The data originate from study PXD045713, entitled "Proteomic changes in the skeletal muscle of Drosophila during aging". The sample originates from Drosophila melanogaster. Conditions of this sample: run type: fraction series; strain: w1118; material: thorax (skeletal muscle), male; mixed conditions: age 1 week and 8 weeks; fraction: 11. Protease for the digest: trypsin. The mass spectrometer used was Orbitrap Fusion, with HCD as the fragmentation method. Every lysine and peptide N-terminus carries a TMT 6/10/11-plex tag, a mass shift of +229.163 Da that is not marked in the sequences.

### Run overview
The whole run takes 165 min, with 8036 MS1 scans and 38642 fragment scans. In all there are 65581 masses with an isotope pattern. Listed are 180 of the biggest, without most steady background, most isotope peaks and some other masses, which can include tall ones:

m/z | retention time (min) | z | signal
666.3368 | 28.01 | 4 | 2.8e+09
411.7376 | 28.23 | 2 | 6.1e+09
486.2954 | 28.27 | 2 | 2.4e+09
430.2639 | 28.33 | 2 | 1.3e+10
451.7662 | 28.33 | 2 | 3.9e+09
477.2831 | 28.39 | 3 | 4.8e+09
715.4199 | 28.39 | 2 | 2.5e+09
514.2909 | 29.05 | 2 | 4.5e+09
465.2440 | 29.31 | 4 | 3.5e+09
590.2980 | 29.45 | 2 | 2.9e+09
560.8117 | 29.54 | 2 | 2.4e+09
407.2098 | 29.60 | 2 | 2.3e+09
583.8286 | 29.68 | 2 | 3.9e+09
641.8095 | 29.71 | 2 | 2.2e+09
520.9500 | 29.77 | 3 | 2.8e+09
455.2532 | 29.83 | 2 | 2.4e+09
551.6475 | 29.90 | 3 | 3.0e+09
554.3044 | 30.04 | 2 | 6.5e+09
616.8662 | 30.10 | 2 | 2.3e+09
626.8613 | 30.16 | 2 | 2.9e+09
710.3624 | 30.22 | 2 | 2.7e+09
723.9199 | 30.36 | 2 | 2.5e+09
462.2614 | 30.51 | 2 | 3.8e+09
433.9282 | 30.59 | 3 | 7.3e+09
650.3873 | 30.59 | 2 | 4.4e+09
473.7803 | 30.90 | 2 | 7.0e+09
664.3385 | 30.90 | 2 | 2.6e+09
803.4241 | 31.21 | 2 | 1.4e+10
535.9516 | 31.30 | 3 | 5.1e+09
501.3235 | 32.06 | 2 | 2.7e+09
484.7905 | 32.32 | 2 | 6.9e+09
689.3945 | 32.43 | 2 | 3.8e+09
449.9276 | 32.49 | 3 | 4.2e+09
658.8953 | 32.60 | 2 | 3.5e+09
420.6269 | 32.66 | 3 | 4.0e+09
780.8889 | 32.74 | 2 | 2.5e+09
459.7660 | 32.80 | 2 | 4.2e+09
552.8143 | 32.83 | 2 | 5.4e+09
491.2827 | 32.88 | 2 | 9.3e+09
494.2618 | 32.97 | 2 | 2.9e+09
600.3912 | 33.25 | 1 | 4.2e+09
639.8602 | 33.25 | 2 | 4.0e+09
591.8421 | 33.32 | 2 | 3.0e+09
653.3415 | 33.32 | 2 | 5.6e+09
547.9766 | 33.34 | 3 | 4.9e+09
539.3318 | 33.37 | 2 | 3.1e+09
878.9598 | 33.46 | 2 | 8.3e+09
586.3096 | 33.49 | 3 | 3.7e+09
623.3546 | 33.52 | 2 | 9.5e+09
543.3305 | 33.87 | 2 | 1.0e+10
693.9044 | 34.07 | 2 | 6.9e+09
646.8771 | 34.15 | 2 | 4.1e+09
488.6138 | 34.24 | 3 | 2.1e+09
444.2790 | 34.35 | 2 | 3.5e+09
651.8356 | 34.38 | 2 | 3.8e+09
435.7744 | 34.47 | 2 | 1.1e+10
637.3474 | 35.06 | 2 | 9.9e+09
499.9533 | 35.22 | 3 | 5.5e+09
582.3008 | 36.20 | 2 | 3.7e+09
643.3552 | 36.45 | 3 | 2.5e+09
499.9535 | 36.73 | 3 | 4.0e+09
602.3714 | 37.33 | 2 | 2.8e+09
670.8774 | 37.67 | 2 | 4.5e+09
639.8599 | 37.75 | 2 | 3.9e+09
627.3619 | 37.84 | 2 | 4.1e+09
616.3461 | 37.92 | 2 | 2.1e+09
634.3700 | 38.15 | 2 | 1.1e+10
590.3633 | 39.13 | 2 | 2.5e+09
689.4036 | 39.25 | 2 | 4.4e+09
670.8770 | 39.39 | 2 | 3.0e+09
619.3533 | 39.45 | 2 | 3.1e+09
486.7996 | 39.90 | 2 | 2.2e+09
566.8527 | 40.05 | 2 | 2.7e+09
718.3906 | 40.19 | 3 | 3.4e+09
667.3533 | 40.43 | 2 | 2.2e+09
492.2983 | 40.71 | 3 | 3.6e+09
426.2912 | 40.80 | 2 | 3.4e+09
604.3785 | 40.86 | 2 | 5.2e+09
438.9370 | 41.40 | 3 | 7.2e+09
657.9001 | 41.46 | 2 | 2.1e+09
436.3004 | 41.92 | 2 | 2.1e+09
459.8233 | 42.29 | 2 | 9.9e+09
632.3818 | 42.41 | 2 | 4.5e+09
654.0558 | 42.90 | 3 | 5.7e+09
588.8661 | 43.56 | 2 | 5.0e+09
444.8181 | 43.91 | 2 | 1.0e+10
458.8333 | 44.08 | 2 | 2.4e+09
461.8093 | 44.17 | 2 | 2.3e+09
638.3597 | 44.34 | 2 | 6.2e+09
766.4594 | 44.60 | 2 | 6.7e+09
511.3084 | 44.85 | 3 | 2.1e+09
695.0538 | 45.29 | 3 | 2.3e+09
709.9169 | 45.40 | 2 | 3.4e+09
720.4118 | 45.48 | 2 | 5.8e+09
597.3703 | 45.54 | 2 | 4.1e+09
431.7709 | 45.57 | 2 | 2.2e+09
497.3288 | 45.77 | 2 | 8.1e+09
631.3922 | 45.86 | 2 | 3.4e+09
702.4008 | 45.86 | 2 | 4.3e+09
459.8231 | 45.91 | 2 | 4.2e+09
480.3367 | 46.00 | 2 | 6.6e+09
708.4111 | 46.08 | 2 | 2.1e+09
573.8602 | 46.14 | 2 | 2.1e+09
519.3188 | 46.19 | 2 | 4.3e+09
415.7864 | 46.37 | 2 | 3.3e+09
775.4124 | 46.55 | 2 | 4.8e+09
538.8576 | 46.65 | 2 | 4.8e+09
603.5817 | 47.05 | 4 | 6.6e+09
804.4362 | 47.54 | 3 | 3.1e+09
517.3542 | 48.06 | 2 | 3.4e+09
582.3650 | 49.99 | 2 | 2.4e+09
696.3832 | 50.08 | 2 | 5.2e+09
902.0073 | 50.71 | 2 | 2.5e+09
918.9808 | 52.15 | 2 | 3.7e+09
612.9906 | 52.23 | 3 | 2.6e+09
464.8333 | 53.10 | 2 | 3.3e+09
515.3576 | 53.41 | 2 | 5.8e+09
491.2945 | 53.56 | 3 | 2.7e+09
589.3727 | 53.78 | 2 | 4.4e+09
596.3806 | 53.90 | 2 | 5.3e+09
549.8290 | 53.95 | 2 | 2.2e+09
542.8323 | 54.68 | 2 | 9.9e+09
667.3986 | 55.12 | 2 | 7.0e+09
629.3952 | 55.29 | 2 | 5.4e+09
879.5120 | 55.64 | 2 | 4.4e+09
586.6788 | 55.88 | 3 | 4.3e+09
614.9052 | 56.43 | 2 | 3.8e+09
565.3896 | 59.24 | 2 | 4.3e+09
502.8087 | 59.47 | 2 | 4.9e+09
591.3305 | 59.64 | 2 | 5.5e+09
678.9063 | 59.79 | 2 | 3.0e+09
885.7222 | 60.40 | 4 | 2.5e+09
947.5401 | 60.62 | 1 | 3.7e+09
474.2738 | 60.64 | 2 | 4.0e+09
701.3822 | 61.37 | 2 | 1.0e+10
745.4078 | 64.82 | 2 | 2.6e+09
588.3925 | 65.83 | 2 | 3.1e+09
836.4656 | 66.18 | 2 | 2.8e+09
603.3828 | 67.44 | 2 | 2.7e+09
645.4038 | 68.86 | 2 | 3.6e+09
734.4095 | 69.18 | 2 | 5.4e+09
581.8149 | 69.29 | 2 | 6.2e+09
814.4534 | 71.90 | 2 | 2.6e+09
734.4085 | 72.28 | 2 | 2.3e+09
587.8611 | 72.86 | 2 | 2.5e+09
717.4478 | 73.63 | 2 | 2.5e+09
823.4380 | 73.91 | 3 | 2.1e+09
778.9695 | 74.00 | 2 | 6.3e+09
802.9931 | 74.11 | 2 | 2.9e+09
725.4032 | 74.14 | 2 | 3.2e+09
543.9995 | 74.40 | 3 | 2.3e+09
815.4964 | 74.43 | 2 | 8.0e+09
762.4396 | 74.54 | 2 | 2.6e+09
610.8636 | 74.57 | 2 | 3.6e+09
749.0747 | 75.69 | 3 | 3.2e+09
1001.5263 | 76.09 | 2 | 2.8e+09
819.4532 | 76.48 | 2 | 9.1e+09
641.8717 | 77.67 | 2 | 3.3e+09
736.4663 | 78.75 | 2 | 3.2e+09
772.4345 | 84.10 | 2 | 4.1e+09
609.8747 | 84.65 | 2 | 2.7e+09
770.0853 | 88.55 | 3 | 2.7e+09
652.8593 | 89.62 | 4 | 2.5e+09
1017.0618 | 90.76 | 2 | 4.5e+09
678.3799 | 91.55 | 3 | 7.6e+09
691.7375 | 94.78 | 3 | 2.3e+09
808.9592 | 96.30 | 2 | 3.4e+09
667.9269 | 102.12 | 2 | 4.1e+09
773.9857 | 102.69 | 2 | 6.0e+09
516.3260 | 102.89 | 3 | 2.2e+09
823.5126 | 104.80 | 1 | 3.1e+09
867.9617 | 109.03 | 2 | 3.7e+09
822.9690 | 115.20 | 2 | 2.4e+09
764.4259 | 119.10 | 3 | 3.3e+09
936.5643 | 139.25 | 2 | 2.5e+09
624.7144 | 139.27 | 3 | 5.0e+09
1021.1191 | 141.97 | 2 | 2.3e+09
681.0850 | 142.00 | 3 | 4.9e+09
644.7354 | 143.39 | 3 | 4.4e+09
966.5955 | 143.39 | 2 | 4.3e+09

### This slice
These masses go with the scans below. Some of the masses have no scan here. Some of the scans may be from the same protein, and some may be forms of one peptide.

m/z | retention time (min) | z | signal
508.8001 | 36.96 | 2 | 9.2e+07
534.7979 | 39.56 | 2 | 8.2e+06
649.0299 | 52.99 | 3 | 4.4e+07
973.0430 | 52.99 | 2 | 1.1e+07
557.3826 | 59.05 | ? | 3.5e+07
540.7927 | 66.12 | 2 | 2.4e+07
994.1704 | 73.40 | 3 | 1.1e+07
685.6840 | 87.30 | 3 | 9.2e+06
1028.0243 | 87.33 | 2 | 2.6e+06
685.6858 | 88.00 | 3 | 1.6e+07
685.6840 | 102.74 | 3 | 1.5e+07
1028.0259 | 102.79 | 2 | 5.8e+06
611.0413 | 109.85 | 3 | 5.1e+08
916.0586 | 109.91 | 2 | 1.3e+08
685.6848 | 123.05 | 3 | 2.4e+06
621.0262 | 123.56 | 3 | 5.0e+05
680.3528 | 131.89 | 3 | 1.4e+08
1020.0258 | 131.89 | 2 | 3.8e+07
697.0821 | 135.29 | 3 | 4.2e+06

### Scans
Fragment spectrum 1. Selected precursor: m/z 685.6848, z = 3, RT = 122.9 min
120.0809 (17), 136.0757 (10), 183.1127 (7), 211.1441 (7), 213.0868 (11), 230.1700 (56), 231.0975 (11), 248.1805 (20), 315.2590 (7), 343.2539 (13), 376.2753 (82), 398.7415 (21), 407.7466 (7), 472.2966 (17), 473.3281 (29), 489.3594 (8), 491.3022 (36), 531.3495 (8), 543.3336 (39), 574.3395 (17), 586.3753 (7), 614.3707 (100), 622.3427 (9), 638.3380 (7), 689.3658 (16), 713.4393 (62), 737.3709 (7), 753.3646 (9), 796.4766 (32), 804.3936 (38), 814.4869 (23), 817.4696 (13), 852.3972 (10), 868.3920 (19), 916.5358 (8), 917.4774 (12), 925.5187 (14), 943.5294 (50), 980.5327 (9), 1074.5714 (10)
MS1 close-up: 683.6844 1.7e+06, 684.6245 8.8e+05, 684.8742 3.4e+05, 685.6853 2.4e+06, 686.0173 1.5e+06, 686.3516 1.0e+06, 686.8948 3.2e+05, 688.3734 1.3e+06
Proposed peptides: {"IEAAVTEMIDDM(+15.99)DK": "95%"}
Protein: GEO08987p1 (Dmel\CG5323, Q7JVK8)
Ions assigned:
  614.3707 b4
  376.2753 y1
  713.4393 b5
  230.1700 whole tag
  943.5294 b7
  543.3336 b3
  804.3936 y5-64
  491.3022 y2
  796.4766 b6-18
  814.4869 b6
  868.3920 y5
  574.3395 y3-64
  472.2966 b2
  689.3658 y4-64
  925.5187 b7-18
  343.2539 b1
  917.4774 y6-64
  231.0975 internal TE
  213.0868 internal TE-18
  1074.5714 b8
  753.3646 y4
  315.2590 a1
  638.3380 y3
  586.3753 a4

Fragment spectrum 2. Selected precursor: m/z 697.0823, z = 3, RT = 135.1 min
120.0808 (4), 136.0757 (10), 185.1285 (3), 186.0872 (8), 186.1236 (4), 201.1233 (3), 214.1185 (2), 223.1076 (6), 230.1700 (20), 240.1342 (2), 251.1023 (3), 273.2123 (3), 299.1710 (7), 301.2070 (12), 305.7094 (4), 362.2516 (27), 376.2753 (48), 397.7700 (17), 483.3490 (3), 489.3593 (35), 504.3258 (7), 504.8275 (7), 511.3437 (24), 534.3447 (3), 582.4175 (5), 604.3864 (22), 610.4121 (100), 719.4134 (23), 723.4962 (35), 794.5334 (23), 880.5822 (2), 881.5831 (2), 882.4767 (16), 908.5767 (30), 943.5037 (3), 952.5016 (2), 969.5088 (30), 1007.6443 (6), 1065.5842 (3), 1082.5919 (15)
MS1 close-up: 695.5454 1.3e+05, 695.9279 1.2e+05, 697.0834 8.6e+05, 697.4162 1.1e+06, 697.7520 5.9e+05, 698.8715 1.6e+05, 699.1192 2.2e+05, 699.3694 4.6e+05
Proposed peptides: {"APLVLANVLSYDDIK": "99%"}
Protein: ADP-ribosylarginine hydrolase CG2909 (CG2909, Q9W2W5)
Ions assigned:
  610.4121 b4
  376.2753 y1
  489.3593 y2
  723.4962 b5
  908.5767 b7
  969.5088 y6
  511.3437 b3
  719.4134 y4
  794.5334 b6
  604.3864 y3
  230.1700 whole tag
  882.4767 y5
  1082.5919 y7
  301.2070 b1
  136.0757 imm. Y
  186.0872 internal AN
  299.1710 internal LAN
  223.1076 internal SY-28
  1007.6443 b8
  582.4175 a4
  186.1236 internal NV-28
  251.1023 internal SY
  273.2123 a1
  185.1285 internal LA
  483.3490 a3
  201.1233 internal LS
  881.5831 a7 13C
  214.1185 internal NV
  880.5822 a7

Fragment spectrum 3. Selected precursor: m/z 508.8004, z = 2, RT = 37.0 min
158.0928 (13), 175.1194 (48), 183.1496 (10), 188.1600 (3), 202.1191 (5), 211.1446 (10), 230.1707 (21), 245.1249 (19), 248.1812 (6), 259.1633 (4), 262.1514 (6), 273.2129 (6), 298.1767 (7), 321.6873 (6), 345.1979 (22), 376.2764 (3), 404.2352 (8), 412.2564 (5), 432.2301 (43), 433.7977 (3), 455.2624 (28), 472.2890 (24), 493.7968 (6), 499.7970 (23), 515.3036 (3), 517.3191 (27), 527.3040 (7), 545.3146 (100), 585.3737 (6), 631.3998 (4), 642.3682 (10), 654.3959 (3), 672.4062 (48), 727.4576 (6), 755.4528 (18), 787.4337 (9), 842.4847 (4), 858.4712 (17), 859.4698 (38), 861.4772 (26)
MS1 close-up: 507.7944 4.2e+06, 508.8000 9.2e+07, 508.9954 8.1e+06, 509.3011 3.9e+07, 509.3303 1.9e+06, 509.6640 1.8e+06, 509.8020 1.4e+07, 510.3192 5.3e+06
Proposed peptides: {"DSIPLSR": "99%"}
Protein: Gamma-glutamylcyclotransferase (Dmel\CG4306, Q9VVP9)
Ions assigned:
  545.3146 b3
  672.4062 y6
  175.1194 y1
  432.2301 b2
  455.2624 y4-17
  517.3191 a3
  472.2890 y4
  499.7970 parent-18^2
  345.1979 b1
  230.1707 whole tag
  245.1249 y2-17
  755.4528 b5
  158.0928 y1-17
  183.1496 internal IP-28
  642.3682 b4
  211.1446 internal IP
  404.2352 a2
  298.1767 internal SIP
  527.3040 b3-18
  727.4576 a5
  585.3737 y5
  262.1514 y2
  842.4847 b6
  654.3959 y6-18

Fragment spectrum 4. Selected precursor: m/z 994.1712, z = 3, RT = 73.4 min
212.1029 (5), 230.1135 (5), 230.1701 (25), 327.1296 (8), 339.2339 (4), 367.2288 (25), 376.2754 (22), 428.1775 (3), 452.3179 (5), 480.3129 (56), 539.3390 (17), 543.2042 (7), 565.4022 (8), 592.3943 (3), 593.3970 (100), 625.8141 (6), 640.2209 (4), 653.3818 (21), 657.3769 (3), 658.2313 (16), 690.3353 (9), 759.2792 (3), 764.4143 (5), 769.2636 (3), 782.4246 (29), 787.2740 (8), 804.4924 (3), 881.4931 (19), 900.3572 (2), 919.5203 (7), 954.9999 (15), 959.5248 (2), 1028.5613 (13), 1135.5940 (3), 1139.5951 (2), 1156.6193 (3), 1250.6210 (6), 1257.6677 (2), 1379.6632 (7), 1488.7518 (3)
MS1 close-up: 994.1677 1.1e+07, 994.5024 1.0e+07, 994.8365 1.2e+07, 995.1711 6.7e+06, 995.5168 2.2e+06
Proposed peptides: {"HLIPNDTDDEISGSTQFVENYK": "99%"}
Protein: LP13643p (casp-RB, F0JAP4)
Ions assigned:
  593.3970 b3
  480.3129 b2
  782.4246 y4
  367.2288 b1
  230.1701 whole tag
  376.2754 y1
  653.3818 y3
  881.4931 y5
  539.3390 y2
  658.2313 internal PNDTDD
  1028.5613 y6
  690.3353 b10^2
  327.1296 internal PND
  565.4022 a3
  1379.6632 b10
  919.5203 b6
  543.2042 internal PNDTD
  625.8141 b9^2
  1250.6210 b9
  452.3179 a2
  212.1029 internal PN
  230.1135 internal TQ
  764.4143 y4-18
  339.2339 a1
  804.4924 b5
  428.1775 internal PNDT
  1156.6193 y7
  1135.5940 b8
  1488.7518 y11
  1257.6677 y8
  1139.5951 y7-17

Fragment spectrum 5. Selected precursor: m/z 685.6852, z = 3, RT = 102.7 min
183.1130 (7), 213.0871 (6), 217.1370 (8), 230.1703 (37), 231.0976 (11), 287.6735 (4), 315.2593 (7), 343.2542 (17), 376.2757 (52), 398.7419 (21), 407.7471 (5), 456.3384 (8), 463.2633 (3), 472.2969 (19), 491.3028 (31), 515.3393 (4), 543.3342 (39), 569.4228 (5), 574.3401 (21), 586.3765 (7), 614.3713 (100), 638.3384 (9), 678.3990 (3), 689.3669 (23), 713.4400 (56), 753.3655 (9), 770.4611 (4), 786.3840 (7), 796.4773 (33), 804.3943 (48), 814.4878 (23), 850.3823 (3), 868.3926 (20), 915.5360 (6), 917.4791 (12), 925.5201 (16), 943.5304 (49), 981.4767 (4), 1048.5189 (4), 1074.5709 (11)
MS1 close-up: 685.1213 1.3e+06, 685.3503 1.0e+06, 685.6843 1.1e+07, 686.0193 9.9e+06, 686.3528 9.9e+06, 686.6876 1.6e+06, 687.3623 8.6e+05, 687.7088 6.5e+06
The same precursor as scan 1, but 20 min earlier. The peaks in common include that scan's b6, b7, b8, y1, y2, y3, y4 and y5.
Proposed peptides: {"IEAAVTEMIDDM(+15.99)DK": "99%"}
Protein: GEO08987p1 (Dmel\CG5323, Q7JVK8)
Ions assigned:
  614.3713 b4
  713.4400 b5
  376.2757 y1
  943.5304 b7
  804.3943 y5-64
  543.3342 b3
  230.1703 whole tag
  796.4773 b6-18
  491.3028 y2
  689.3669 y4-64
  814.4878 b6
  574.3401 y3-64
  868.3926 y5
  472.2969 b2
  343.2542 b1
  925.5201 b7-18
  917.4791 y6-64
  1074.5709 b8
  231.0976 internal TE
  753.3655 y4
  638.3384 y3
  315.2593 a1
  586.3765 a4
  915.5360 a7
  213.0871 internal TE-18
  981.4767 y6
  515.3393 a3
  1048.5189 y7-64
  850.3823 y5-18

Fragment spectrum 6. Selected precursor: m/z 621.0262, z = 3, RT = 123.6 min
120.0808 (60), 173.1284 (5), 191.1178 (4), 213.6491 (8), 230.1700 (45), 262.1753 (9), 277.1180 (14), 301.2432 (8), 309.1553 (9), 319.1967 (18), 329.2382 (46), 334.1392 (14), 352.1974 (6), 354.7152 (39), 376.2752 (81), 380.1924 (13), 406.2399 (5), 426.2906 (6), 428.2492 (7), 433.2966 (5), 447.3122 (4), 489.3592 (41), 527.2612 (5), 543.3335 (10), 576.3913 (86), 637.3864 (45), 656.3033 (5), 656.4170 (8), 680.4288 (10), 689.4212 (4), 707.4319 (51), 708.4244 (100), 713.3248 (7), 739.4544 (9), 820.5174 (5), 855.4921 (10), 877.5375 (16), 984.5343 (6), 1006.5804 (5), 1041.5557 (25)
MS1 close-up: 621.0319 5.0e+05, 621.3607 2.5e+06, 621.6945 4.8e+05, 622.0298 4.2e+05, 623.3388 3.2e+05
Proposed peptides: {"VPPNAFEGLMSLK": "99%"}
Protein: 18w protein (18w, Q24591)
Ions assigned:
  708.4244 b5
  576.3913 y3
  376.2752 y1
  120.0808 imm. F
  707.4319 y4
  329.2382 b1
  230.1700 whole tag
  637.3864 b4
  489.3592 y2
  1041.5557 b8
  877.5375 y6
  277.1180 internal FE
  334.1392 internal FEG
  380.1924 internal PPNA
  855.4921 b6
  680.4288 a5
  309.1553 internal PPN
  301.2432 a1
  984.5343 b7
  426.2906 b2
  527.2612 internal PPNAF
  1006.5804 y7
  820.5174 y5
  656.3033 internal PPNAFE
  689.4212 y4-18

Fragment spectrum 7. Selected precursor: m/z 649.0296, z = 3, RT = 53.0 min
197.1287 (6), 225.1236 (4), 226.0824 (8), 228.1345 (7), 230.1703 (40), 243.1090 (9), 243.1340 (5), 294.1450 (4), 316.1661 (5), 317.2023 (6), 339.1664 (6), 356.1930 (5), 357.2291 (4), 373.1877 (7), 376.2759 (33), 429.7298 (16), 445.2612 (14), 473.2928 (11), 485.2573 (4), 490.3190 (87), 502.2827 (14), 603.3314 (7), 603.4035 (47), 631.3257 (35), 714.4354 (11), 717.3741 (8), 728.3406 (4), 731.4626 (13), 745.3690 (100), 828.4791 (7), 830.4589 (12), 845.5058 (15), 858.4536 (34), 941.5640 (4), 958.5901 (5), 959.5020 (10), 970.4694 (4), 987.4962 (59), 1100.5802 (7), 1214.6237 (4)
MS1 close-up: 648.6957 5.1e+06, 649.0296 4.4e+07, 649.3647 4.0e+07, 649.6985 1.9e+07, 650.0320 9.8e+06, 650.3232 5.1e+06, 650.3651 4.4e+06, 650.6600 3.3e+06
Proposed peptides: {"SQGENLELNQLNK": "99%"}
Protein: Eukaryotic translation initiation factor 2A (eIF2A, Q9VNX8)
Ions assigned:
  745.3690 b5
  490.3190 y2
  987.4962 b7
  603.4035 y3
  230.1703 whole tag
  631.3257 b4
  858.4536 b6
  376.2759 y1
  845.5058 y5
  445.2612 b2
  502.2827 b3
  731.4626 y4
  830.4589 a6
  714.4354 y4-17
  473.2928 y2-17
  959.5020 a7
  243.1090 internal NQ
  717.3741 a5
  1100.5802 b8
  603.3314 a4
  828.4791 y5-17
  228.1345 internal NL
  317.2023 b1
  958.5901 y6
  356.1930 internal LNQ
  243.1340 internal LE
  970.4694 b7-17
  941.5640 y6-17
  485.2573 b3-17
  728.3406 b5-17
  1214.6237 b9
  225.1236 internal LE-18

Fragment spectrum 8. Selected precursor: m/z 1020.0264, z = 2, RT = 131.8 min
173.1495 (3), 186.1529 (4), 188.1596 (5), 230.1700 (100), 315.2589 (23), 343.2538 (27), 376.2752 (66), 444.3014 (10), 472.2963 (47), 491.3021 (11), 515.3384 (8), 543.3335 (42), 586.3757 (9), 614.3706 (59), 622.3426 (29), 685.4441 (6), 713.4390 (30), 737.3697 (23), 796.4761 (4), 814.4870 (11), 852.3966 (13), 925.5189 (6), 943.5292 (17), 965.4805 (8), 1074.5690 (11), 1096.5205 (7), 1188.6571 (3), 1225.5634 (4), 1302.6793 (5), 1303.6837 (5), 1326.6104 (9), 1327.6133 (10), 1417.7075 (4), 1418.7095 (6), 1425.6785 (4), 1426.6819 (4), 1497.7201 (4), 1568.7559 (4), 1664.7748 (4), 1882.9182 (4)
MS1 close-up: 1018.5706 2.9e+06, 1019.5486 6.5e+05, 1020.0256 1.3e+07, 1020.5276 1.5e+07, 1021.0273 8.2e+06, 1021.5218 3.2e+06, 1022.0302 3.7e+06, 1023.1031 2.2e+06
Compared with scan 1, the neutral mass is about 15.99 Da lighter. The peaks in common include scan 1's b3, b4, b5, b6, b7, b8, y1 and y2. Shifted by that mass: that scan's y3 to 622.3426, y4 to 737.3697, y5 to 852.3966.
Proposed peptides: {"IEAAVTEMIDDMDK": "99%"}
Protein: GEO08987p1 (Dmel\CG5323, Q7JVK8)
Ions assigned:
  230.1700 whole tag
  376.2752 y1
  614.3706 b4
  472.2963 b2
  543.3335 b3
  713.4390 b5
  622.3426 y3
  343.2538 b1
  315.2589 a1
  737.3697 y4
  943.5292 b7
  852.3966 y5
  491.3021 y2
  1074.5690 b8
  814.4870 b6
  444.3014 a2
  1327.6133 y9 13C
  1326.6104 y9
  586.3757 a4
  515.3384 a3
  965.4805 y6
  1096.5205 y7
  685.4441 a5
  925.5189 b7-18
  1418.7095 b11 13C
  1303.6837 b10 13C
  1302.6793 b10
  1417.7075 b11
  1426.6819 y10 13C
  1225.5634 y8
  796.4761 b6-18
  1425.6785 y10

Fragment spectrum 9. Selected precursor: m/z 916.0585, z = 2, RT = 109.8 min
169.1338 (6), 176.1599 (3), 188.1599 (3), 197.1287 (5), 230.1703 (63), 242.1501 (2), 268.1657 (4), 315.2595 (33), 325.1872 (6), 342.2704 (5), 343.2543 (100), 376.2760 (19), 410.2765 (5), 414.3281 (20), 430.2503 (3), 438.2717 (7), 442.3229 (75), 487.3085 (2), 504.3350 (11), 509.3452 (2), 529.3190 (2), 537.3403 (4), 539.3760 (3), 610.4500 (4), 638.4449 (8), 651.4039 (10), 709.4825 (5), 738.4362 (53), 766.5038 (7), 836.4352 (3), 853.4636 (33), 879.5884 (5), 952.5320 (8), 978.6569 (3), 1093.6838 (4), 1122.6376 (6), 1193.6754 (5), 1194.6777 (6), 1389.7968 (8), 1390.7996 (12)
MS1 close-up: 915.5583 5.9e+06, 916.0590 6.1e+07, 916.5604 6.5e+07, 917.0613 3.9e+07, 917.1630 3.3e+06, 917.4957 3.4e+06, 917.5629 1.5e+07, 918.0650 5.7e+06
Proposed peptides: {"LVPVAGLVDSFQK": "99%"}
Protein: ATP synthase subunit d, mitochondrial (ATPsynD, Q24251)
Ions assigned:
  343.2543 b1
  442.3229 b2
  230.1703 whole tag
  738.4362 y4
  853.4636 y5
  315.2595 a1
  414.3281 a2
  376.2760 y1
  1390.7996 y11 13C
  504.3350 y2
  651.4039 y3
  638.4449 b4
  952.5320 y6
  1389.7968 y11
  438.2717 internal PVAGL
  766.5038 b6
  169.1338 internal VP-28
  1122.6376 y8
  1194.6777 y9 13C
  325.1872 internal PVAG
  879.5884 b7
  197.1287 internal VP
  709.4825 b5
  1193.6754 y9
  268.1657 internal PVA
  537.3403 internal PVAGLV
  610.4500 a4
  1093.6838 b9
  539.3760 b3
  978.6569 b8
  836.4352 y5-17
  487.3085 y2-17
  242.1501 internal AGL

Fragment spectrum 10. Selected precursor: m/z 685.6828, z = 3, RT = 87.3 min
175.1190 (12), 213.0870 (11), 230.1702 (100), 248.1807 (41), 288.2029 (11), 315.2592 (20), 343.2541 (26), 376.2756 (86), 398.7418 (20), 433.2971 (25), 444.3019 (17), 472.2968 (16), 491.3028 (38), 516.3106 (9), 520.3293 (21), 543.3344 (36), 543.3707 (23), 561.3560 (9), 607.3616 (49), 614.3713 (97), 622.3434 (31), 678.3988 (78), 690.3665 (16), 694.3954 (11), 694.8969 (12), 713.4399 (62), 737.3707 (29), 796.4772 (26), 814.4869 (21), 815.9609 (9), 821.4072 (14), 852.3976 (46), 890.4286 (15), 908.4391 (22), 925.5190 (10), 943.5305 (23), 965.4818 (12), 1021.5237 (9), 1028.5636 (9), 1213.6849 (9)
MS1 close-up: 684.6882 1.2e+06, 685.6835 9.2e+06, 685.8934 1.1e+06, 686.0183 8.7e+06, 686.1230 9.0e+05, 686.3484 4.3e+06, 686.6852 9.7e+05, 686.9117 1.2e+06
The same precursor as scan 1, but 36 min earlier. A modification may sit on another residue here, which would move the fragments between the two sites. Shared peaks include scan 1's b2, b3, b4, b5, b6, b7, y1 and y2.
Proposed peptides: {"IEAAVTEM(+15.99)IDDMDK": "99%"}
Protein: GEO08987p1 (Dmel\CG5323, Q7JVK8)
Ions assigned:
  230.1702 whole tag
  614.3713 b4
  376.2756 y1
  713.4399 b5
  852.3976 y5
  491.3028 y2
  543.3344 b3
  622.3434 y3
  737.3707 y4
  343.2541 b1
  796.4772 b6-18
  943.5305 b7
  814.4869 b6
  315.2592 a1
  444.3019 a2
  472.2968 b2
  965.4818 y6
  925.5190 b7-18

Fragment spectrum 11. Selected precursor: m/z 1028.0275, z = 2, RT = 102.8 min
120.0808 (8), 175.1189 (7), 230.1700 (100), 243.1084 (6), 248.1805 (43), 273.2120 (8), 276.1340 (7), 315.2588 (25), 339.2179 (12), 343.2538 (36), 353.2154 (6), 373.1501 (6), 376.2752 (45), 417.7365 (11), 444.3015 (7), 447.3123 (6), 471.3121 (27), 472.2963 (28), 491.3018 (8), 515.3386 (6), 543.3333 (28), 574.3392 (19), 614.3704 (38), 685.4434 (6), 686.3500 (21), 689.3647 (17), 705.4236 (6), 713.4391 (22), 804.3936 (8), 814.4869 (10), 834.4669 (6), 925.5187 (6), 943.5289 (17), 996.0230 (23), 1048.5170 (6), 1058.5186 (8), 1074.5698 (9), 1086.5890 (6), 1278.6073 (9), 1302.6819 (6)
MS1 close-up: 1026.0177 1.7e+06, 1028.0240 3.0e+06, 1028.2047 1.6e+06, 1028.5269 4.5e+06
Same neutral mass as scan 5, at another charge and at about the same time. Shared peaks include that scan's b3, b4, b5, b6, b7, b8, y1 and y2.
Proposed peptides: {"IEAAVTEMIDDM(+15.99)DK": "99%"}
Protein: GEO08987p1 (Dmel\CG5323, Q7JVK8)
Ions assigned:
  230.1700 whole tag
  376.2752 y1
  614.3704 b4
  343.2538 b1
  472.2963 b2
  543.3333 b3
  315.2588 a1
  996.0230 parent-64^2
  713.4391 b5
  574.3392 y3-64
  689.3647 y4-64
  943.5289 b7
  814.4869 b6
  1074.5698 b8
  1278.6073 y9-64
  804.3936 y5-64
  491.3018 y2
  444.3015 a2
  925.5187 b7-18
  1302.6819 b10
  1048.5170 y7-64
  685.4434 a5
  515.3386 a3

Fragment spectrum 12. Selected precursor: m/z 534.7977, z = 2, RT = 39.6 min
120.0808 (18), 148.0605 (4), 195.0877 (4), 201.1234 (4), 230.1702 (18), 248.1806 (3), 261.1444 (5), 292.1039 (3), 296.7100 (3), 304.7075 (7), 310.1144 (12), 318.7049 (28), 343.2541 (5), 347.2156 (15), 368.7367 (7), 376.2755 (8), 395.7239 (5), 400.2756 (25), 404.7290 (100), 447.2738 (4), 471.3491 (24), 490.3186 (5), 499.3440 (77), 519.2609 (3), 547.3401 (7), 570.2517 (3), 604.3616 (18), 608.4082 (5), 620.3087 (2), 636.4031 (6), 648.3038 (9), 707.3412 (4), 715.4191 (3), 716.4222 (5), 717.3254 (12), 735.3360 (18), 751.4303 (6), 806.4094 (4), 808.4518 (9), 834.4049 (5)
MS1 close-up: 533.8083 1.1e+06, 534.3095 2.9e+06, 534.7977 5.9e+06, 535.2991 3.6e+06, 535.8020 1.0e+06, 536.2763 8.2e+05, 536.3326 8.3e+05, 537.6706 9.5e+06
Proposed peptides: {"LGVHGDLE": "99%"}
Protein: GH08457p (Dmel\CG9628, Q9VUF9)
Ions assigned:
  404.7290 b6^2
  499.3440 b3
  318.7049 b4^2
  400.2756 b2
  471.3491 a3
  230.1702 whole tag
  347.2156 b5^2
  310.1144 internal HGD
  808.4518 b6
  636.4031 b4
  261.1444 y2
  395.7239 b6-18^2
  608.4082 a4
  343.2541 b1
  148.0605 y1
  195.0877 internal HG
  570.2517 y5

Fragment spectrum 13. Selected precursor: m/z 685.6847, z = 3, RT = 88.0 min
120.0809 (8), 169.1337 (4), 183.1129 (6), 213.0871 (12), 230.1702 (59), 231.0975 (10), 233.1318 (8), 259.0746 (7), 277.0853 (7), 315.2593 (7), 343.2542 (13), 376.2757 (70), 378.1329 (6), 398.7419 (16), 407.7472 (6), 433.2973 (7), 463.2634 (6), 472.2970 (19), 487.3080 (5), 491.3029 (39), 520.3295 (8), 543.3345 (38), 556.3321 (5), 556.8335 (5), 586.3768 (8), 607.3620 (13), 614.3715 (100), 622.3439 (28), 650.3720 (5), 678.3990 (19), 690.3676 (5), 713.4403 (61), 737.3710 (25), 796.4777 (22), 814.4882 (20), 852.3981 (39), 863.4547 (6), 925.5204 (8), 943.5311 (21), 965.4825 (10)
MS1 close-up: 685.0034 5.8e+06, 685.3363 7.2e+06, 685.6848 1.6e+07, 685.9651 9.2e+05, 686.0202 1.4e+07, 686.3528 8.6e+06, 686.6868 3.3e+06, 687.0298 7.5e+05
The same precursor as scan 1, but 35 min earlier. A modification may sit on another residue here, which would move the fragments between the two sites. The peaks in common include that scan's b2, b3, b4, b5, b6, b7, y1 and y2.
Proposed peptides: {"IEAAVTEM(+15.99)IDDMDK": "99%"}
Protein: GEO08987p1 (Dmel\CG5323, Q7JVK8)
Ions assigned:
  614.3715 b4
  376.2757 y1
  713.4403 b5
  230.1702 whole tag
  491.3029 y2
  852.3981 y5
  543.3345 b3
  622.3439 y3
  737.3710 y4
  796.4777 b6-18
  943.5311 b7
  814.4882 b6
  472.2970 b2
  343.2542 b1
  213.0871 internal TE-18
  231.0975 internal TE
  965.4825 y6
  925.5204 b7-18
  586.3768 a4
  315.2593 a1
  277.0853 internal EM(+15.99)
  259.0746 internal EM(+15.99)-18
  378.1329 internal TEM(+15.99)

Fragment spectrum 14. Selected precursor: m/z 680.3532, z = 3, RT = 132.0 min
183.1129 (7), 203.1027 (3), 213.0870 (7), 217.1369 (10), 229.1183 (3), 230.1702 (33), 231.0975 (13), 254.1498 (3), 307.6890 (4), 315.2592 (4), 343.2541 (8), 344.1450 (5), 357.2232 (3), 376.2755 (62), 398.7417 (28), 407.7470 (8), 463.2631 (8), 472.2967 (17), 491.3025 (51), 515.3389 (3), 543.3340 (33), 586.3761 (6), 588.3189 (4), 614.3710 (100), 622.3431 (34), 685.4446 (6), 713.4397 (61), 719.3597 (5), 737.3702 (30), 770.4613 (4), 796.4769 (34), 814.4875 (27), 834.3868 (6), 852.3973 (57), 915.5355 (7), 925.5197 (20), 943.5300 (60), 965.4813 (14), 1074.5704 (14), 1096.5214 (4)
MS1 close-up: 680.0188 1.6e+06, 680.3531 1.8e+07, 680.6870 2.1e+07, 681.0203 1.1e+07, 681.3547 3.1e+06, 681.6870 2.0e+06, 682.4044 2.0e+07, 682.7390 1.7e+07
The same neutral mass as scan 8, in a different charge state and at about the same time. Recurring here: scan 8's b8, y1, y2, y3, y4, y5, y6 and y7.
Proposed peptides: {"IEAAVTEMIDDMDK": "99%"}
Protein: GEO08987p1 (Dmel\CG5323, Q7JVK8)
Ions assigned:
  614.3710 b4
  376.2755 y1
  713.4397 b5
  943.5300 b7
  852.3973 y5
  491.3025 y2
  796.4769 b6-18
  622.3431 y3
  543.3340 b3
  230.1702 whole tag
  737.3702 y4
  814.4875 b6
  925.5197 b7-18
  472.2967 b2
  1074.5704 b8
  965.4813 y6
  231.0975 internal TE
  343.2541 b1
  213.0870 internal TE-18
  915.5355 a7
  586.3761 a4
  834.3868 y5-18
  685.4446 a5
  344.1450 internal IDD
  719.3597 y4-18
  315.2592 a1
  1096.5214 y7
  203.1027 internal TE-28
  229.1183 internal ID
  515.3389 a3

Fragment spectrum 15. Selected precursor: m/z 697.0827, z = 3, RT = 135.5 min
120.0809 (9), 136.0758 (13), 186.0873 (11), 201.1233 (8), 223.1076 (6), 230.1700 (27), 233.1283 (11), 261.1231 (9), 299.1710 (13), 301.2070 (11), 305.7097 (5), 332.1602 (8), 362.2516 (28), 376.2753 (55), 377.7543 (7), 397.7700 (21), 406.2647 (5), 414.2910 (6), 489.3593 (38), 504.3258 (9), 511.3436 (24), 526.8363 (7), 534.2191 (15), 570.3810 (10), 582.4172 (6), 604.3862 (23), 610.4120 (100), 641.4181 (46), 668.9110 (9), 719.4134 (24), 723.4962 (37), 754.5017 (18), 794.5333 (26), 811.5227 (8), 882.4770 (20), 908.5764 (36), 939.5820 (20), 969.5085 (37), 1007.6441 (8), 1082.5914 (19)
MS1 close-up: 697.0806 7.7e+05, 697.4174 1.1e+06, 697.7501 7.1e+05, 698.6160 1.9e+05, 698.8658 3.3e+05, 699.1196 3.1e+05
The same precursor as scan 2 and at about the same time. Shared peaks include that scan's b8, y1, y2, y3, y4, y5, y6 and y7.
Proposed peptides: {"APLVLANVLSYDDIK": "99%"}
Protein: ADP-ribosylarginine hydrolase CG2909 (CG2909, Q9W2W5)
Ions assigned:
  610.4120 b4
  376.2753 y1
  489.3593 y2
  969.5085 y6
  723.4962 b5
  908.5764 b7
  230.1700 whole tag
  794.5333 b6
  719.4134 y4
  511.3436 b3
  604.3862 y3
  882.4770 y5
  1082.5914 y7
  299.1710 internal LAN
  136.0758 imm. Y
  186.0873 internal AN
  301.2070 b1
  1007.6441 b8
  201.1233 internal LS
  582.4172 a4

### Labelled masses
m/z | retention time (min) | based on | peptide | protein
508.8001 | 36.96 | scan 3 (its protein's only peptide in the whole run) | DSIPLSR | Gamma-glutamylcyclotransferase (Q9VVP9) (rests on one peptide)
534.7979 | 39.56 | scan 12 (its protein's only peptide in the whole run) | LGVHGDLE | GH08457p (Q9VUF9) (rests on one peptide)
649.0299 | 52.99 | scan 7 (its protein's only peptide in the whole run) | SQGENLELNQLNK | eIF2A (rests on one peptide)
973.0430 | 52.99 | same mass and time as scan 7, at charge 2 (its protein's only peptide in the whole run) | SQGENLELNQLNK | eIF2A (rests on one peptide)
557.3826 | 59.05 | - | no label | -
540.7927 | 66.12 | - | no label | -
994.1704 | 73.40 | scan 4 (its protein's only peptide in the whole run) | HLIPNDTDDEISGSTQFVENYK | casp-RB (rests on one peptide)
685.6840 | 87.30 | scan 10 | IEAAVTEM(+15.99)IDDMDK | GEO08987p1 (Q7JVK8)
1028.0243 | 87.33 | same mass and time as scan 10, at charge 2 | IEAAVTEM(+15.99)IDDMDK | GEO08987p1 (Q7JVK8)
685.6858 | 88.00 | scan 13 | IEAAVTEM(+15.99)IDDMDK | GEO08987p1 (Q7JVK8)
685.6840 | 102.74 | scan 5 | IEAAVTEMIDDM(+15.99)DK | GEO08987p1 (Q7JVK8)
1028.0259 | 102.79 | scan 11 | IEAAVTEMIDDM(+15.99)DK | GEO08987p1 (Q7JVK8)
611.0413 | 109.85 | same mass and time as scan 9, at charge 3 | LVPVAGLVDSFQK | ATPsynD
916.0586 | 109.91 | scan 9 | LVPVAGLVDSFQK | ATPsynD
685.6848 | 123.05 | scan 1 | IEAAVTEMIDDM(+15.99)DK | GEO08987p1 (Q7JVK8)
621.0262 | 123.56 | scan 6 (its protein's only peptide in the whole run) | VPPNAFEGLMSLK | 18w (rests on one peptide)
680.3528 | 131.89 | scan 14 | IEAAVTEMIDDMDK | GEO08987p1 (Q7JVK8)
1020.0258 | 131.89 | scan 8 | IEAAVTEMIDDMDK | GEO08987p1 (Q7JVK8)
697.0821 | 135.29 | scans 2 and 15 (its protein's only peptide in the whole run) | APLVLANVLSYDDIK | CG2909 (rests on one peptide)